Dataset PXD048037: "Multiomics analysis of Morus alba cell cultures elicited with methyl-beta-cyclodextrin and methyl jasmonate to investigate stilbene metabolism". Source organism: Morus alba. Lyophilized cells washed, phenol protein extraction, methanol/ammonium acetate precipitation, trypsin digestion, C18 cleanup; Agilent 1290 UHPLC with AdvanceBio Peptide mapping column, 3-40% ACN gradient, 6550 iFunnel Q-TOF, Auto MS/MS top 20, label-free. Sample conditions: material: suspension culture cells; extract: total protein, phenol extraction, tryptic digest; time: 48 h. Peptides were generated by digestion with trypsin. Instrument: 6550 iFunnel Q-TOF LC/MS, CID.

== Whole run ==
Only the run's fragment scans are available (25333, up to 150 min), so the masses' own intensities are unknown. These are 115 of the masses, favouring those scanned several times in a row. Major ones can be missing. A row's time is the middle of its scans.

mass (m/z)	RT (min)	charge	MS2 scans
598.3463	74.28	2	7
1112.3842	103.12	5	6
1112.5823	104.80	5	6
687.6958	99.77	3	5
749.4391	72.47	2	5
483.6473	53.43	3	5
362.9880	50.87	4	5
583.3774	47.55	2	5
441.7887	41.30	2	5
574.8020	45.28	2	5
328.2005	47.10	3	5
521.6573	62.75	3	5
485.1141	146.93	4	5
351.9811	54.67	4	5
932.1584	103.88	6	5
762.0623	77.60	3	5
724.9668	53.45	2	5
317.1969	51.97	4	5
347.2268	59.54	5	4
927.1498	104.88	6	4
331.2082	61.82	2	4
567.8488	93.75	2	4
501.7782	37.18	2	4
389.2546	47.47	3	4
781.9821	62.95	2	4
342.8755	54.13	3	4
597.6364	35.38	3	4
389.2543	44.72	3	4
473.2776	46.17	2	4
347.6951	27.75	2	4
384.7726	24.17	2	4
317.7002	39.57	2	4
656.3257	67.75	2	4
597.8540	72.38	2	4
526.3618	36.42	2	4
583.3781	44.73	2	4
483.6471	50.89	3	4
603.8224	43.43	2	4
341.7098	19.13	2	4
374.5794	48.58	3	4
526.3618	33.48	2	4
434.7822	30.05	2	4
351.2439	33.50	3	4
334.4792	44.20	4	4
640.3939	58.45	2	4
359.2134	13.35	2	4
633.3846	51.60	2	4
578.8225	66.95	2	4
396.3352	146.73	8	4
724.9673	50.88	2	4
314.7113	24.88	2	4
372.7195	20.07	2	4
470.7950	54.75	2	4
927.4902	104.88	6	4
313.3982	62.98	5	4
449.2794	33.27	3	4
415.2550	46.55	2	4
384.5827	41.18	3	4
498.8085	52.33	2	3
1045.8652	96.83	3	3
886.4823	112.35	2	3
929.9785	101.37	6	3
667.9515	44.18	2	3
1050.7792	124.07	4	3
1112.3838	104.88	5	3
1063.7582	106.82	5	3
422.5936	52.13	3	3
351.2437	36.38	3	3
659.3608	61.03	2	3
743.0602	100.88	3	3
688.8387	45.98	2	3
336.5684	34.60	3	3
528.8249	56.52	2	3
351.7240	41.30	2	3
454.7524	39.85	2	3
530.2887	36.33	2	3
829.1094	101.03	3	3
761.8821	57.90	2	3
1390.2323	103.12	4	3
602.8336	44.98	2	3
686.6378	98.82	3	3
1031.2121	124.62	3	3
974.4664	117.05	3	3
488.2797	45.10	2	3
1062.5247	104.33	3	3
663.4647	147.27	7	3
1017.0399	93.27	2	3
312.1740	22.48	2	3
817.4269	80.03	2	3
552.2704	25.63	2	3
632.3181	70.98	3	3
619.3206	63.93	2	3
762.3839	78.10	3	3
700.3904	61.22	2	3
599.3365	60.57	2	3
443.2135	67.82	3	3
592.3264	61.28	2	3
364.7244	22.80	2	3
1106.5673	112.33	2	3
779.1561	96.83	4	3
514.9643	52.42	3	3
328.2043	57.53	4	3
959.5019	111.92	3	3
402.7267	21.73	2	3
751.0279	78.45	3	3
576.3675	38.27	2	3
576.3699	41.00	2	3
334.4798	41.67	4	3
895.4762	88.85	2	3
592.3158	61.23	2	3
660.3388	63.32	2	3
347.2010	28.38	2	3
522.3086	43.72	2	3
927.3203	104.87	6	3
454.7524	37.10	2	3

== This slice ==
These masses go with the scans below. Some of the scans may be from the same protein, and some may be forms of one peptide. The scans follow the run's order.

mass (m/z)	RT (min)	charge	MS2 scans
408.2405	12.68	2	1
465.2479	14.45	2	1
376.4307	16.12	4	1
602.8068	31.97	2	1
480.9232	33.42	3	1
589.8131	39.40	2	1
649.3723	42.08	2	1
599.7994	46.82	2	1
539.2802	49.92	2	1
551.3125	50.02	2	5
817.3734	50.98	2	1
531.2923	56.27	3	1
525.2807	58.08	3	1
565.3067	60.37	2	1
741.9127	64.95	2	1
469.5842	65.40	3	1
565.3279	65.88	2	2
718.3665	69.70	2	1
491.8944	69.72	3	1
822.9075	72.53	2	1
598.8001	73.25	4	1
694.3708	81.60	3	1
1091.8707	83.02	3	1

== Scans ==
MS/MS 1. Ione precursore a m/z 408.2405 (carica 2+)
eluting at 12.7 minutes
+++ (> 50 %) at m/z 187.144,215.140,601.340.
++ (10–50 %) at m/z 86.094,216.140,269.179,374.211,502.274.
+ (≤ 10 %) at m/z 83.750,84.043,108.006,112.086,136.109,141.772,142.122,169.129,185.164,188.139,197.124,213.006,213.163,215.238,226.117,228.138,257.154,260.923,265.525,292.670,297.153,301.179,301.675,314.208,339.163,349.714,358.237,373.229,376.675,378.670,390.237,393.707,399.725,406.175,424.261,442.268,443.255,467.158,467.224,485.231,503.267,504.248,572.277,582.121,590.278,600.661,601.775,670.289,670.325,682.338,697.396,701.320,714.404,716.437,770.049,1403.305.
Ranking:
1. TLVQQAR [possible]
Protein: Proteasome subunit alpha type-6 (L484_008166, W9SHH6, Morus notabilis), if the peptide is right
Interpreted peaks: y3 (374.211); y4 (502.274); y5 (601.340); y5(2+) (301.179); b2 (215.140); b3 (314.208); b4 (442.268); y6-NH3 (697.396); b4-H2O (424.261); a2 (187.144); p-NH3(2+) (399.725); immonium L/I (86.094); immonium R-NH3 (112.086)

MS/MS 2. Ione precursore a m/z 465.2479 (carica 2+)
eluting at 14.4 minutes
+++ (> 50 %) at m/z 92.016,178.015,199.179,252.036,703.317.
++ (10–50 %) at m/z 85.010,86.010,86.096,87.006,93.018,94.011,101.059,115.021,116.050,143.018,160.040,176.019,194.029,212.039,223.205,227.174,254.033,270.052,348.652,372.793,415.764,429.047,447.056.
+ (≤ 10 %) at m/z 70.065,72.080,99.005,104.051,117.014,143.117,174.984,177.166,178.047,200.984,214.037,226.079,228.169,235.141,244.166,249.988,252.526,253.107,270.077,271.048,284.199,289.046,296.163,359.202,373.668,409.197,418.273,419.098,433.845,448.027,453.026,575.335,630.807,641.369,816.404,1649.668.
Ranking:
1. LIGC(cam)QNPK [probable]
Protein: Aspartic proteinase nepenthesin-2 (L484_018836, W9RXM8, Morus notabilis)
Interpreted peaks: y2 (244.166); y6 (703.317); y7 (816.404); b2 (227.174); b3 (284.199); a2 (199.179); immonium P (70.065); immonium L/I (86.096)

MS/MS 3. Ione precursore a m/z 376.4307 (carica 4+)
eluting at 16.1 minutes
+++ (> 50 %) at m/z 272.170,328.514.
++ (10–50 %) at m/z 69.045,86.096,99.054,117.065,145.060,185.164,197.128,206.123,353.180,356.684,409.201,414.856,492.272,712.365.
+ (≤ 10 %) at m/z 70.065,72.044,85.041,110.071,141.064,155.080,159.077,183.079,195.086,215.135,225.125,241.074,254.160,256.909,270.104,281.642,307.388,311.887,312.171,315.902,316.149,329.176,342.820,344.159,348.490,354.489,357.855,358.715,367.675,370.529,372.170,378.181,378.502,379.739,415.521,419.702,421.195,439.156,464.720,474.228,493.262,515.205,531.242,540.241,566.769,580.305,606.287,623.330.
Ranking:
1. ELQADEGHPDVHR [confident]
Protein: Uncharacterized protein (L484_001701, W9R7K2, Morus notabilis)
Interpreted peaks: y3(2+) (206.123); y5 (623.330); y5(2+) (312.171); y7(2+) (409.201); y8(3+) (316.149); y9(2+) (531.242); y10(2+) (566.769); y10(3+) (378.181); y8-H2O(2+) (464.720); b2-H2O (225.125); b3-H2O (353.180); b5-NH3 (540.241); a2 (215.135); p-NH3(4+) (372.170); DEGH internal (439.156); immonium P (70.065); immonium L/I (86.096); immonium H (110.071)

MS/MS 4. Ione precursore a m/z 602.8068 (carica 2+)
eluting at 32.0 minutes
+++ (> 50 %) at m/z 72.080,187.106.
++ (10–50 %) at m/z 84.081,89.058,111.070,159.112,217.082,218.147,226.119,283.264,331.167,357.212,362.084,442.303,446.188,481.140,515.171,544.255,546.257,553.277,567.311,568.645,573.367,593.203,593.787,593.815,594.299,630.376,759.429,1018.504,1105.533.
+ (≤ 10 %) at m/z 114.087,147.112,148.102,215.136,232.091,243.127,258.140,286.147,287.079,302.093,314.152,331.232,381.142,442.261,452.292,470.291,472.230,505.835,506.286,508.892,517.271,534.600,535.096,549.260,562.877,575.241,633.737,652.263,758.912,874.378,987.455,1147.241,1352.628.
Ranking:
1. VSGSDEGLEIAK [confident]
Protein: DEAD-box ATP-dependent RNA helicase 53 (L484_017721, W9T057, Morus notabilis)
Interpreted peaks: y1 (147.112); y2 (218.147); y3 (331.232); y5 (573.367); y6 (630.376); y7 (759.429); y10 (1018.504); y11 (1105.533); y11(2+) (553.277); b2 (187.106); b4 (331.167); b5 (446.188); b6 (575.241); b9 (874.378); b10 (987.455); y4-H2O (442.261); b3-H2O (226.119); a2 (159.112); p-NH3(2+) (594.299); SGS internal (232.091); immonium V (72.080); immonium K-NH3 (84.081)

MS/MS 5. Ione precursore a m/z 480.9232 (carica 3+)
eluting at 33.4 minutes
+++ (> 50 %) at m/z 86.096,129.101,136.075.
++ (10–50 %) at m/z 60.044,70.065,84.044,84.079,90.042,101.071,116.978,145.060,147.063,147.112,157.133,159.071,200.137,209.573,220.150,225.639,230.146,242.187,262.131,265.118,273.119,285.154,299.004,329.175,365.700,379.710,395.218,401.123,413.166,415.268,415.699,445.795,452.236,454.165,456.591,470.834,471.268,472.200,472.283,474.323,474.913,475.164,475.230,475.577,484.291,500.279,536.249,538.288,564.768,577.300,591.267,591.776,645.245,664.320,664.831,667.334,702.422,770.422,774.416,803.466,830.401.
Ranking:
1. LKQPGSYEYLDK [probable]
Protein: glutamate-1-semialdehyde 2,1-aminomutase (L484_008822, W9R5H4, Morus notabilis)
Interpreted peaks: y1 (147.112); y4 (538.288); y5 (667.334); y6 (830.401); y6(2+) (415.699); y9(2+) (536.249); y11(2+) (664.320); b2 (242.187); b7 (774.416); b8(2+) (452.236); y10-H2O(2+) (591.267); y10-NH3(2+) (591.776); b4-NH3(2+) (225.639); p-H2O(3+) (474.913); immonium S (60.044); immonium P (70.065); immonium E-H2O (84.044); immonium L/I (86.096); immonium Q (101.071); immonium Y (136.075)

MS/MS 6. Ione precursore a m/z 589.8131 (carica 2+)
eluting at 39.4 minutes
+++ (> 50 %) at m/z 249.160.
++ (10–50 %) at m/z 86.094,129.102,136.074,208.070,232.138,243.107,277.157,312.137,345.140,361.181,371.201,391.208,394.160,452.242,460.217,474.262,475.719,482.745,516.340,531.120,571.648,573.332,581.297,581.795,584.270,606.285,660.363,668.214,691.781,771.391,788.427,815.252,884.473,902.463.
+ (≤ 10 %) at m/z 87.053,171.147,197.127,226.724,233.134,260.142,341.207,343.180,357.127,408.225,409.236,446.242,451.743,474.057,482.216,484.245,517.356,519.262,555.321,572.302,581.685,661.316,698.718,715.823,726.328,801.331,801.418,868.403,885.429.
Ranking:
1. YLNQSVLEGR [confident]
Protein: Ankyrin repeat domain-containing protein (L484_026610, W9SCJ5, Morus notabilis)
Interpreted peaks: y2 (232.138); y3 (361.181); y4 (474.262); y5 (573.332); y6 (660.363); y7 (788.427); y8 (902.463); y8(2+) (451.743); b2 (277.157); b4 (519.262); b5 (606.285); y5-H2O (555.321); y7-NH3 (771.391); y8-H2O (884.473); y8-NH3 (885.429); b7-NH3 (801.418); a2 (249.160); p-NH3(2+) (581.297); NQ internal (243.107); immonium L/I (86.094); immonium Y (136.074)

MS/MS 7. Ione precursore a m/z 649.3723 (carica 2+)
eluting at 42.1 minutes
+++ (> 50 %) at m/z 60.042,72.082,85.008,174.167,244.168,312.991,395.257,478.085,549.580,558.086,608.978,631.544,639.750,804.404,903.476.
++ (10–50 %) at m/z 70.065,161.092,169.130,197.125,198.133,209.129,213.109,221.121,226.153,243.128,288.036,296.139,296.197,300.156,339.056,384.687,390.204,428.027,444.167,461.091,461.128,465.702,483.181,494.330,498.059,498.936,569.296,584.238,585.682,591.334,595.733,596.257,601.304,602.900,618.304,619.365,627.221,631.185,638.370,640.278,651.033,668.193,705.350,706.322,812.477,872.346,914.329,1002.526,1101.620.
Ranking: no peptide assigned

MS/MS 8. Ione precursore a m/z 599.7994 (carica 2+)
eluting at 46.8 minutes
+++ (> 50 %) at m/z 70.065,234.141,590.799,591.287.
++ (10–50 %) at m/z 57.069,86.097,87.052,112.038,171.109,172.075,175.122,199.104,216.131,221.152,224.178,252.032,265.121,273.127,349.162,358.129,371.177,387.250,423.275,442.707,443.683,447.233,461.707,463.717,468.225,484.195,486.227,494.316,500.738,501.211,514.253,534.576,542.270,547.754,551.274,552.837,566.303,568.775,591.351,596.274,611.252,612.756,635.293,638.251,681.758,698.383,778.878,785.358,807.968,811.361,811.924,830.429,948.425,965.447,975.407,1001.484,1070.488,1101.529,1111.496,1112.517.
Ranking: unknown

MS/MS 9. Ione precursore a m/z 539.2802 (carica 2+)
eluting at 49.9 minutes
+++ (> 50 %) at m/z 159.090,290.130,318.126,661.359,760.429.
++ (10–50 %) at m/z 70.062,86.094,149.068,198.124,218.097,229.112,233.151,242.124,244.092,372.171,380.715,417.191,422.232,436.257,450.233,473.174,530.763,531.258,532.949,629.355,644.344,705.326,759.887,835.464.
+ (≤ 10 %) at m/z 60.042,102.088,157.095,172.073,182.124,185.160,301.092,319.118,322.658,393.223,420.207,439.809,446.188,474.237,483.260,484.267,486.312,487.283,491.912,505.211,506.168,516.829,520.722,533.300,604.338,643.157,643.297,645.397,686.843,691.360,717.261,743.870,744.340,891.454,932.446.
Ranking:
1. WMVGASIGTR [confident]
Protein: Inosine-5'-monophosphate dehydrogenase (L484_019247, W9RD41, Morus notabilis)
Interpreted peaks: y5 (533.300); y6 (604.338); y7 (661.359); y8 (760.429); y8(2+) (380.715); y9 (891.454); b2 (318.126); b3 (417.191); y7-NH3 (644.344); a2 (290.130); p-NH3(2+) (530.763); VG internal (157.095); immonium L/I (86.094); immonium W (159.090)

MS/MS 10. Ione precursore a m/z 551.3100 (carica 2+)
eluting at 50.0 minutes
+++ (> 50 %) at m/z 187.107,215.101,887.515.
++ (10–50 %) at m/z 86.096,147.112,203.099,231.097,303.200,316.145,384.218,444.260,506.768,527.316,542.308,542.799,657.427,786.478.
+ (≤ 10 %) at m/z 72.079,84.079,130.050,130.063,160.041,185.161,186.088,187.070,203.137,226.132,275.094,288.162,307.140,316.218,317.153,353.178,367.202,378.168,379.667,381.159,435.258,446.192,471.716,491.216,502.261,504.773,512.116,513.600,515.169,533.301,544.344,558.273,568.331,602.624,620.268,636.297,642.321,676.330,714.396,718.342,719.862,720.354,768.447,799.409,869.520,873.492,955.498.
Ranking:
1. DVTELQIGVK [confident]
Protein: peptidylprolyl isomerase (L484_015820, W9RP68, Morus notabilis)
Interpreted peaks: y1 (147.112); y3 (303.200); y5 (544.344); y6 (657.427); y7 (786.478); y8 (887.515); y8(2+) (444.260); b2 (215.101); b3 (316.145); b5 (558.273); b7 (799.409); b9 (955.498); y5-NH3 (527.316); y7-H2O (768.447); y8-H2O (869.520); y8-H2O(2+) (435.258); a2 (187.107); p-H2O(2+) (542.308); p-NH3(2+) (542.799); TE-CO internal (203.099); TE internal (231.097); immonium V (72.079); immonium K-NH3 (84.079); immonium L/I (86.096)

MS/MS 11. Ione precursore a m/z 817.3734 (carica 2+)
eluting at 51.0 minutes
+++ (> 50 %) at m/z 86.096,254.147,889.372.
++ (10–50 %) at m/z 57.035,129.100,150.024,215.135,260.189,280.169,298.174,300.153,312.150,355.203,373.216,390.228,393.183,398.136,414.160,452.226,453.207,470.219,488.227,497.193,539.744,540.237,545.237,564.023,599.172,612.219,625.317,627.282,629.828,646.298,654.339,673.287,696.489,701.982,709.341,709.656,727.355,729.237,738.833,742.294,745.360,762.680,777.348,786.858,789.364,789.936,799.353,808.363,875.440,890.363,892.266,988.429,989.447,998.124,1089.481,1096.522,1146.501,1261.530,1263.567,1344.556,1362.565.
Ranking:
1. GTLTDGTVFDSSYDR [confident]
Protein: peptidylprolyl isomerase (L484_015820, W9RP68, Morus notabilis)
Interpreted peaks: y3 (453.207); y4 (540.237); y5 (627.282); y6 (742.294); y7 (889.372); y8 (988.429); y9 (1089.481); y9(2+) (545.237); y10 (1146.501); y11 (1261.530); y12 (1362.565); b5 (488.227); b7 (646.298); b8 (745.360); y12-H2O (1344.556); y12-NH3(2+) (673.287); b3-H2O (254.147); b4-H2O (355.203); b5-H2O (470.219); b8-H2O (727.355); b10-H2O (989.447); p-H2O(2+) (808.363); immonium L/I (86.096)

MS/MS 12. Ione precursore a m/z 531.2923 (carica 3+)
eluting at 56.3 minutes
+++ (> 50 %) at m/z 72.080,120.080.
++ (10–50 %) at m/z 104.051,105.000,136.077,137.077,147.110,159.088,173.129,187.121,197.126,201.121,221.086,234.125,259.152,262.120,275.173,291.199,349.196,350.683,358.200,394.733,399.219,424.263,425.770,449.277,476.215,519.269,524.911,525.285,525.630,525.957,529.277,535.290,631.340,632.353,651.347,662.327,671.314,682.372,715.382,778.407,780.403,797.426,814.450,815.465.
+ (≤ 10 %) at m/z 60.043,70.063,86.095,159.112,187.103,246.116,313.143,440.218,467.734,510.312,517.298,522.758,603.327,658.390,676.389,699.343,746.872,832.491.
Ranking:
1. QLRPGYVFNIEAGK [probable]
Protein: Protein TOC75-3 (L484_025292, W9S4Z7, Morus notabilis)
Interpreted peaks: y1 (147.110); y3 (275.173); y5 (517.298); y5(2+) (259.152); y6 (631.340); y7 (778.407); b6 (715.382); b6(2+) (358.200); b7 (814.450); b5-NH3 (535.290); b6-H2O(2+) (349.196); b7-NH3 (797.426); b7-NH3(2+) (399.219); b9-H2O(2+) (529.277); p-H2O(3+) (525.285); FN-CO internal (234.125); FN internal (262.120); LRPG internal (424.263); immonium P (70.063); immonium V (72.080); immonium L/I (86.095); immonium F (120.080); immonium Y (136.077)

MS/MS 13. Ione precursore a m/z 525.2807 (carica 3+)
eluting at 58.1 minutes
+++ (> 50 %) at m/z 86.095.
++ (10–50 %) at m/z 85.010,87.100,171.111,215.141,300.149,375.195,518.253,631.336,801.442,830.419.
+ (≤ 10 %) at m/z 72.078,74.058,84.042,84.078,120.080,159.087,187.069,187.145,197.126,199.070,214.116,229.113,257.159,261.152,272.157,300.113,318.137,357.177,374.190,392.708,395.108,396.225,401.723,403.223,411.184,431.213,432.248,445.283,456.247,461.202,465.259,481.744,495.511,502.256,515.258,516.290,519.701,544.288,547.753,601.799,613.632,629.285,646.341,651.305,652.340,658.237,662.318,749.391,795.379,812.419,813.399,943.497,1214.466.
Ranking:
1. ITSELTQGILDAGQK [probable]
Protein: glutamate-1-semialdehyde 2,1-aminomutase (L484_008822, W9R5H4, Morus notabilis)
Interpreted peaks: y1(2+) (74.058); y4 (403.223); y5 (518.253); y6 (631.336); y8 (801.442); y9(2+) (465.259); b2 (215.141); b4 (431.213); b5 (544.288); b8 (830.419); b9 (943.497); y2-H2O (257.159); y8-NH3(2+) (392.708); y9-H2O(2+) (456.247); b2-H2O (197.126); b8-H2O (812.419); b8-NH3 (813.399); a2 (187.145); GI internal (171.111); DA internal (187.069); LDAG internal (357.177); immonium L/I (86.095); immonium L/I isotope (87.100)

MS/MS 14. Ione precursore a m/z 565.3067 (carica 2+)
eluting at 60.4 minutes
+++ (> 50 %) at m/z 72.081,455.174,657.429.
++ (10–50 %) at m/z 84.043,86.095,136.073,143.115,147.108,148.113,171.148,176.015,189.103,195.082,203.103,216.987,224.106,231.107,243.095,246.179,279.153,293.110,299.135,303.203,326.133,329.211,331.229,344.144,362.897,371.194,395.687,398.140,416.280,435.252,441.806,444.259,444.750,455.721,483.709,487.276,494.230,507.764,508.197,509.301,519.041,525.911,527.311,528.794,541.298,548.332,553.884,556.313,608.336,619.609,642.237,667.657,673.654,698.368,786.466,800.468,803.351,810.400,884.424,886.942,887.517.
Compared with scan 10, the neutral mass is about 27.99 Da heavier. The peaks in common include that scan's y3, y6, y7, y8 and y8(2+). Shifted by that mass: that scan's b2 to 243.095, b3 to 344.144.
Ranking:
1. (fo)-DVTELQIGVK [probable]
Protein: peptidylprolyl isomerase (L484_015820, W9RP68, Morus notabilis)
Interpreted peaks: y2 (246.179); y3 (303.203); y4 (416.280); y6 (657.429); y6(2+) (329.211); y7 (786.466); y8 (887.517); y8(2+) (444.259); b2 (243.095); b3 (344.144); b8 (884.424); y5-NH3 (527.311); y8-H2O(2+) (435.252); b3-H2O (326.133); b4-H2O (455.174); b7-NH3 (810.400); p-H2O(2+) (556.313); immonium V (72.081); immonium E-H2O (84.043); immonium L/I (86.095)

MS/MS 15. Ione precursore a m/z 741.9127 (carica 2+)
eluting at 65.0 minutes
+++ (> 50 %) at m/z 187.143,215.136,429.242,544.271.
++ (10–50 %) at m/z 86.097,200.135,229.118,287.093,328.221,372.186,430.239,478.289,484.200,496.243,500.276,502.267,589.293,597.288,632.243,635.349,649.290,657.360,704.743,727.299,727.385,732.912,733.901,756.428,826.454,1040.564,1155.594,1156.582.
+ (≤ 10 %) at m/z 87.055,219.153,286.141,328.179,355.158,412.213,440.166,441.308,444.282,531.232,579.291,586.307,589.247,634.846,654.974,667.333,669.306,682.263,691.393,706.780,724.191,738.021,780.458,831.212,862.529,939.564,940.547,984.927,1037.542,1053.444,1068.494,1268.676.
Ranking:
1. TILDGNLVIDPANK [confident]
Protein: Outer envelope pore protein 24 (L484_021189, W9SHG8, Morus notabilis)
Interpreted peaks: y4 (429.242); y5 (544.271); y6 (657.360); y7 (756.428); y10 (1040.564); y11 (1155.594); y12 (1268.676); y12(2+) (634.846); y13(2+) (691.393); b2 (215.136); b3 (328.221); b5 (500.276); b7 (727.385); b8 (826.454); b9 (939.564); y4-NH3 (412.213); b6-NH3 (597.288); b10-NH3 (1037.542); a2 (187.143); p-H2O(2+) (732.912); LD internal (229.118); immonium L/I (86.097); immonium N (87.055)

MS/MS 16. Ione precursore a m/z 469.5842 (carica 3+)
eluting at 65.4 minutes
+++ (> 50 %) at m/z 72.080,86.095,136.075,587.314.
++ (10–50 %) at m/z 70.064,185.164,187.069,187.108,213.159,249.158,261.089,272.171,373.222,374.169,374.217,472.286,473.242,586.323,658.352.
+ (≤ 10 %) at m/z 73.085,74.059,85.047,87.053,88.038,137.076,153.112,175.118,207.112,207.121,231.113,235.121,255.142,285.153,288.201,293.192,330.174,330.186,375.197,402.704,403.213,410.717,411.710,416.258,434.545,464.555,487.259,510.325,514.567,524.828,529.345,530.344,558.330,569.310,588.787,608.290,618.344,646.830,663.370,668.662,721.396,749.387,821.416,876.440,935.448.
Ranking:
1. IVMELYADVTPR [confident]
Protein: Peptidyl-prolyl cis-trans isomerase (L484_016063, W9RZB7, Morus notabilis)
Interpreted peaks: y1 (175.118); y2 (272.171); y3 (373.222); y4 (472.286); y5 (587.314); y6 (658.352); y7 (821.416); b2 (213.159); b4 (473.242); b5 (586.323); b6 (749.387); b8 (935.448); y2-NH3 (255.142); y5-H2O (569.310); y5-H2O(2+) (285.153); y7-NH3(2+) (402.704); y10-H2O(2+) (588.787); a2 (185.164); a5 (558.330); a6 (721.396); AD internal (187.069); ME internal (261.089); immonium P (70.064); immonium V (72.080); immonium T (74.059); immonium L/I (86.095); immonium D (88.038); immonium Y (136.075); immonium Y isotope (137.076)

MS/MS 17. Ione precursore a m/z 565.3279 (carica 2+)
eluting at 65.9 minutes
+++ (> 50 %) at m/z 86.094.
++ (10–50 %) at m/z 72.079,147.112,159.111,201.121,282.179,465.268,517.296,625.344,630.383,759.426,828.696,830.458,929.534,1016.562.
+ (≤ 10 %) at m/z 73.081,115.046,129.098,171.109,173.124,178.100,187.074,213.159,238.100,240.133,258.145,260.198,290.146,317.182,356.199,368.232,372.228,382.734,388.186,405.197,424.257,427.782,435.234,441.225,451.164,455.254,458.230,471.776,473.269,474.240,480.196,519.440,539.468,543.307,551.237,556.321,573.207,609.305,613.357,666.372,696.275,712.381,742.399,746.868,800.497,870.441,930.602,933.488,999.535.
Ranking:
1. ISVAELGEALK [confident]
Protein: Putative calcium-binding protein CML27 (L484_017382, W9R519, Morus notabilis)
Interpreted peaks: y1 (147.112); y2 (260.198); y5 (517.296); y6 (630.383); y7 (759.426); y8 (830.458); y9 (929.534); y9(2+) (465.268); y10 (1016.562); b2 (201.121); b6 (613.357); b9 (870.441); y7-NH3 (742.399); y10-NH3 (999.535); b3-H2O (282.179); p-H2O(2+) (556.321); SVA-H2O internal (240.133); SVA internal (258.145); immonium V (72.079); immonium L/I (86.094); immonium V isotope (73.081)

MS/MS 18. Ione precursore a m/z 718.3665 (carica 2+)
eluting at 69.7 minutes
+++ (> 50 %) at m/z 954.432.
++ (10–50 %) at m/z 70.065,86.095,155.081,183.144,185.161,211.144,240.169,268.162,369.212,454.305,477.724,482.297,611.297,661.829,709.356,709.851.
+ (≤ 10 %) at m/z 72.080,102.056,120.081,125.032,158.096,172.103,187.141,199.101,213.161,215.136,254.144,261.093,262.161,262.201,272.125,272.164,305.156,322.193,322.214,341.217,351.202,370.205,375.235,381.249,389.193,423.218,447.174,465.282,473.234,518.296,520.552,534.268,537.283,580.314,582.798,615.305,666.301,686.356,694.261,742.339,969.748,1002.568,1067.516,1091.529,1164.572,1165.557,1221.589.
Ranking:
1. LTGPIPDSFGEFR [confident]
Protein: Polygalacturonase inhibitor (L484_028058, W9SID6, Morus notabilis)
Interpreted peaks: y2 (322.193); y6 (742.339); y8 (954.432); y8(2+) (477.724); y9 (1067.516); y9(2+) (534.268); y10 (1164.572); y10(2+) (582.798); y11 (1221.589); y11(2+) (611.297); y12(2+) (661.829); b2 (215.136); b3 (272.164); b4 (369.212); b5 (482.297); y2-NH3 (305.156); b4-H2O (351.202); a2 (187.141); a4 (341.217); a5 (454.305); p-H2O(2+) (709.356); p-NH3(2+) (709.851); GP internal (155.081); PI internal (211.144); immonium P (70.065); immonium L/I (86.095); immonium E (102.056); immonium F (120.081)

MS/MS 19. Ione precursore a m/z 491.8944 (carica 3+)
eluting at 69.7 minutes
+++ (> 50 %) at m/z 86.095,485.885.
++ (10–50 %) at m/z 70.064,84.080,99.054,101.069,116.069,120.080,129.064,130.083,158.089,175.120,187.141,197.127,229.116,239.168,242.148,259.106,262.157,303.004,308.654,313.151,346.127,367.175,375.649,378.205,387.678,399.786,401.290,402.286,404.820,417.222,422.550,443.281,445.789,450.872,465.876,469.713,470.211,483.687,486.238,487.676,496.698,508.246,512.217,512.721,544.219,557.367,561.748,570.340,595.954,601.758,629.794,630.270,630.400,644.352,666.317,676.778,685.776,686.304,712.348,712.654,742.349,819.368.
Relative to scan 18, the neutral mass is about 37.94 Da heavier. Recurring here: that scan's y6. Shifted by that mass, divided by the ion's charge: that scan's y8(2+) to 496.698, y10(2+) to 601.758, y11(2+) to 630.270.
Ranking:
1. LTGPIPDSFGEFR plus a calcium ion in place of two protons (+37.947 Da), site not determined [probable]
Protein: Polygalacturonase inhibitor (L484_028058, W9SID6, Morus notabilis)
Interpreted peaks: y1 (175.120); y4 (508.246); y6 (742.349); y8(2+) (496.698); y10(2+) (601.758); y11(2+) (630.270); b8 (819.368); b2-H2O (197.127); a2 (187.141); p-H2O(3+) (485.885); immonium P (70.064); immonium L/I (86.095); immonium F (120.080)

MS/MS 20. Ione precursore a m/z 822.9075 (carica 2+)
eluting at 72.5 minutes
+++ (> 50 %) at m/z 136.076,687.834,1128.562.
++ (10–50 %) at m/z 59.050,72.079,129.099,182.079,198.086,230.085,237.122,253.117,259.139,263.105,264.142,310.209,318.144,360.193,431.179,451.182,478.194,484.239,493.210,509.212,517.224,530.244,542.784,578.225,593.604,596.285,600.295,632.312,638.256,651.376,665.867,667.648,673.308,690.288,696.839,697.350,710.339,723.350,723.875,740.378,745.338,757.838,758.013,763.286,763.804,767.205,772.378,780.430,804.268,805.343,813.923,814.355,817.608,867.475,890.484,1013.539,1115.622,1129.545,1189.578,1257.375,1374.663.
Ranking:
1. IPVGGNLQSFDYTAY [likely]
Protein: Polygalacturonase inhibitor (L484_028058, W9SID6, Morus notabilis), if the peptide is right
Interpreted peaks: y1 (182.079); y2 (253.117); y4 (517.224); b3 (310.209); b7 (651.376); b10 (1013.539); b11 (1128.562); b13-H2O (1374.663); immonium V (72.079); immonium Y (136.076)

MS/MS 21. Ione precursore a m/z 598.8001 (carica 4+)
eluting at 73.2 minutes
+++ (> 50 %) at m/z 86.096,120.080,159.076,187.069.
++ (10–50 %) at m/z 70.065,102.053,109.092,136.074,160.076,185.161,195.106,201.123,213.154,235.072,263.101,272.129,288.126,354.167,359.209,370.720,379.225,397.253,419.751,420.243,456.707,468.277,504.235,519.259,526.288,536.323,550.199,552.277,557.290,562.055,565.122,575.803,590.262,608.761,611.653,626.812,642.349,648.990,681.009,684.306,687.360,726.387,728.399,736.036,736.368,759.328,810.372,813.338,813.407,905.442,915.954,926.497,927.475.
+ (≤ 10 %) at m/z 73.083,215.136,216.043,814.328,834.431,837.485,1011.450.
Ranking:
1. DAFDLYDVDKNGLISAEELHK [probable]
Protein: Putative calcium-binding protein CML27 (L484_017382, W9R519, Morus notabilis)
Interpreted peaks: y3 (397.253); y4 (526.288); y6 (726.387); y7 (813.407); y8 (926.497); y15(2+) (834.431); y16(2+) (915.954); y19(3+) (736.036); y19(4+) (552.277); b2 (187.069); a2 (159.076); immonium L/I (86.096); immonium E (102.053); immonium F (120.080); immonium Y (136.074)

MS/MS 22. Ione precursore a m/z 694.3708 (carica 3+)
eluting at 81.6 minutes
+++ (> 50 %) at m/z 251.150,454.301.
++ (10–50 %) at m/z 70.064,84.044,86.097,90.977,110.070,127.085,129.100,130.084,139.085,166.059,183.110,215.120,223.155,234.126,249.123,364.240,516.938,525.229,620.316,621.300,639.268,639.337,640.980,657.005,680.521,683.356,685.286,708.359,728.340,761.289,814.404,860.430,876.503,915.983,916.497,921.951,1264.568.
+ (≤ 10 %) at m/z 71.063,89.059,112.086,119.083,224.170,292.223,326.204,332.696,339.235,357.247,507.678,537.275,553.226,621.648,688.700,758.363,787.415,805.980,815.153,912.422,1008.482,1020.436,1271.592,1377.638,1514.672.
Ranking:
1. LHLFELEEEMKIDPPIK [probable]
Protein: Uncharacterized protein (L484_001701, W9R7K2, Morus notabilis)
Interpreted peaks: y3 (357.247); y4 (454.301); y15(2+) (915.983); b2 (251.150); b3 (364.240); b10 (1271.592); b13(2+) (814.404); y1-NH3 (130.084); a2 (223.155); p-NH3(3+) (688.700); immonium P (70.064); immonium E-H2O (84.044); immonium L/I (86.097); immonium H (110.070)

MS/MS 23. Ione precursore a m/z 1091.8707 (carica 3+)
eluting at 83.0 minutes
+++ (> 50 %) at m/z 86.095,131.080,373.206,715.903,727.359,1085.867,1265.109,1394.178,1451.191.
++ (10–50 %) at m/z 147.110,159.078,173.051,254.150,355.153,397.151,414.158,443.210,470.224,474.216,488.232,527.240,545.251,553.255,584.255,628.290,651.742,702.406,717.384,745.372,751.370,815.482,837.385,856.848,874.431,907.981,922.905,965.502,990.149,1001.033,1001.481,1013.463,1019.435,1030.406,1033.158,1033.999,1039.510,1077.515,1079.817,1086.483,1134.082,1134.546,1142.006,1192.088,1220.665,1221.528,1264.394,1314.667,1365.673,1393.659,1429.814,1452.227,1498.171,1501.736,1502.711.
Ranking:
1. GTLTDGTVFDSSYDRNDPIQFELGTGQVIK [probable]
Protein: peptidylprolyl isomerase (L484_015820, W9RP68, Morus notabilis)
Interpreted peaks: y1 (147.110); y7 (702.406); y8 (815.482); y13 (1429.814); y16(2+) (907.981); y17(2+) (965.502); y20(2+) (1134.082); y22(2+) (1265.109); y23(2+) (1314.667); y25(2+) (1393.659); y26(2+) (1451.191); y27(2+) (1501.736); y27(3+) (1001.481); b2 (159.078); b4 (373.206); b5 (488.232); b6 (545.251); b8 (745.372); b17(2+) (922.905); b3-H2O (254.150); b5-H2O (470.224); b6-H2O (527.240); b7-H2O (628.290); b8-H2O (727.359); b9-H2O (874.431); b19-NH3(2+) (1019.435); b22-NH3(2+) (1221.528); a2 (131.080); p-H2O(3+) (1085.867); immonium L/I (86.095)

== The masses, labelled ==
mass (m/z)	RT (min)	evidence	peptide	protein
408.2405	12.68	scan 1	TLVQQAR (uncertain)	Proteasome subunit alpha type-6 (W9SHH6), if the peptide is right
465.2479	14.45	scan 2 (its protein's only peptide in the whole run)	LIGC(cam)QNPK	Aspartic proteinase nepenthesin-2 (W9RXM8) (rests on one peptide)
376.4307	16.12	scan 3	ELQADEGHPDVHR	Uncharacterized protein (W9R7K2)
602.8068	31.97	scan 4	VSGSDEGLEIAK	DEAD-box ATP-dependent RNA helicase 53 (W9T057)
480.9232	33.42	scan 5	LKQPGSYEYLDK	glutamate-1-semialdehyde 2,1-aminomutase (W9R5H4)
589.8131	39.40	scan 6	YLNQSVLEGR	Ankyrin repeat domain-containing protein (W9SCJ5)
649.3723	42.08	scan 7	not assigned	-
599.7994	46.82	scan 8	not assigned	-
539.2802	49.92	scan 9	WMVGASIGTR	Inosine-5'-monophosphate dehydrogenase (W9RD41)
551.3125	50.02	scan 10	DVTELQIGVK	peptidylprolyl isomerase (W9RP68)
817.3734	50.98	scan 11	GTLTDGTVFDSSYDR	peptidylprolyl isomerase (W9RP68)
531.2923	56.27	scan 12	QLRPGYVFNIEAGK	Protein TOC75-3 (W9S4Z7)
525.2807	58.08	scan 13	ITSELTQGILDAGQK	glutamate-1-semialdehyde 2,1-aminomutase (W9R5H4)
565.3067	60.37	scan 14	(fo)-DVTELQIGVK	peptidylprolyl isomerase (W9RP68)
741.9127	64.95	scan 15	TILDGNLVIDPANK	Outer envelope pore protein 24 (W9SHG8)
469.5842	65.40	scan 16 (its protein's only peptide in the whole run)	IVMELYADVTPR	Peptidyl-prolyl cis-trans isomerase (W9RZB7) (rests on one peptide)
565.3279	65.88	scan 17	ISVAELGEALK	Putative calcium-binding protein CML27 (W9R519)
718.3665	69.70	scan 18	LTGPIPDSFGEFR	Polygalacturonase inhibitor (W9SID6)
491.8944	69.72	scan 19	LTGPIPDSFGEFR, carrying a calcium ion in place of two protons (+37.947 Da) at an undetermined site	Polygalacturonase inhibitor (W9SID6)
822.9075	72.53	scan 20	IPVGGNLQSFDYTAY (uncertain)	Polygalacturonase inhibitor (W9SID6), if the peptide is right
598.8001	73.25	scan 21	DAFDLYDVDKNGLISAEELHK	Putative calcium-binding protein CML27 (W9R519)
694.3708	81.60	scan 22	LHLFELEEEMKIDPPIK	Uncharacterized protein (W9R7K2)
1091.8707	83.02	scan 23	GTLTDGTVFDSSYDRNDPIQFELGTGQVIK	peptidylprolyl isomerase (W9RP68)

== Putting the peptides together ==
- Scans 3 and 22: 2 peptides of Uncharacterized protein (L484_001701, W9R7K2, Morus notabilis). These scans cover residues 160-172 and 290-306 of its 385 residues.
- Scans 5 and 13: 2 peptides of glutamate-1-semialdehyde 2,1-aminomutase (L484_008822, W9R5H4, Morus notabilis). These scans cover residues 366-392 of its 476 residues.
- Scans 10, 11, 14 and 23: 3 peptides of peptidylprolyl isomerase (L484_015820, W9RP68, Morus notabilis). These scans cover residues 28-37 and 59-88 of its 152 residues.
- Scans 17 and 21: 2 peptides of Putative calcium-binding protein CML27 (L484_017382, W9R519, Morus notabilis). These scans cover residues 40-50 and 99-119 of its 170 residues.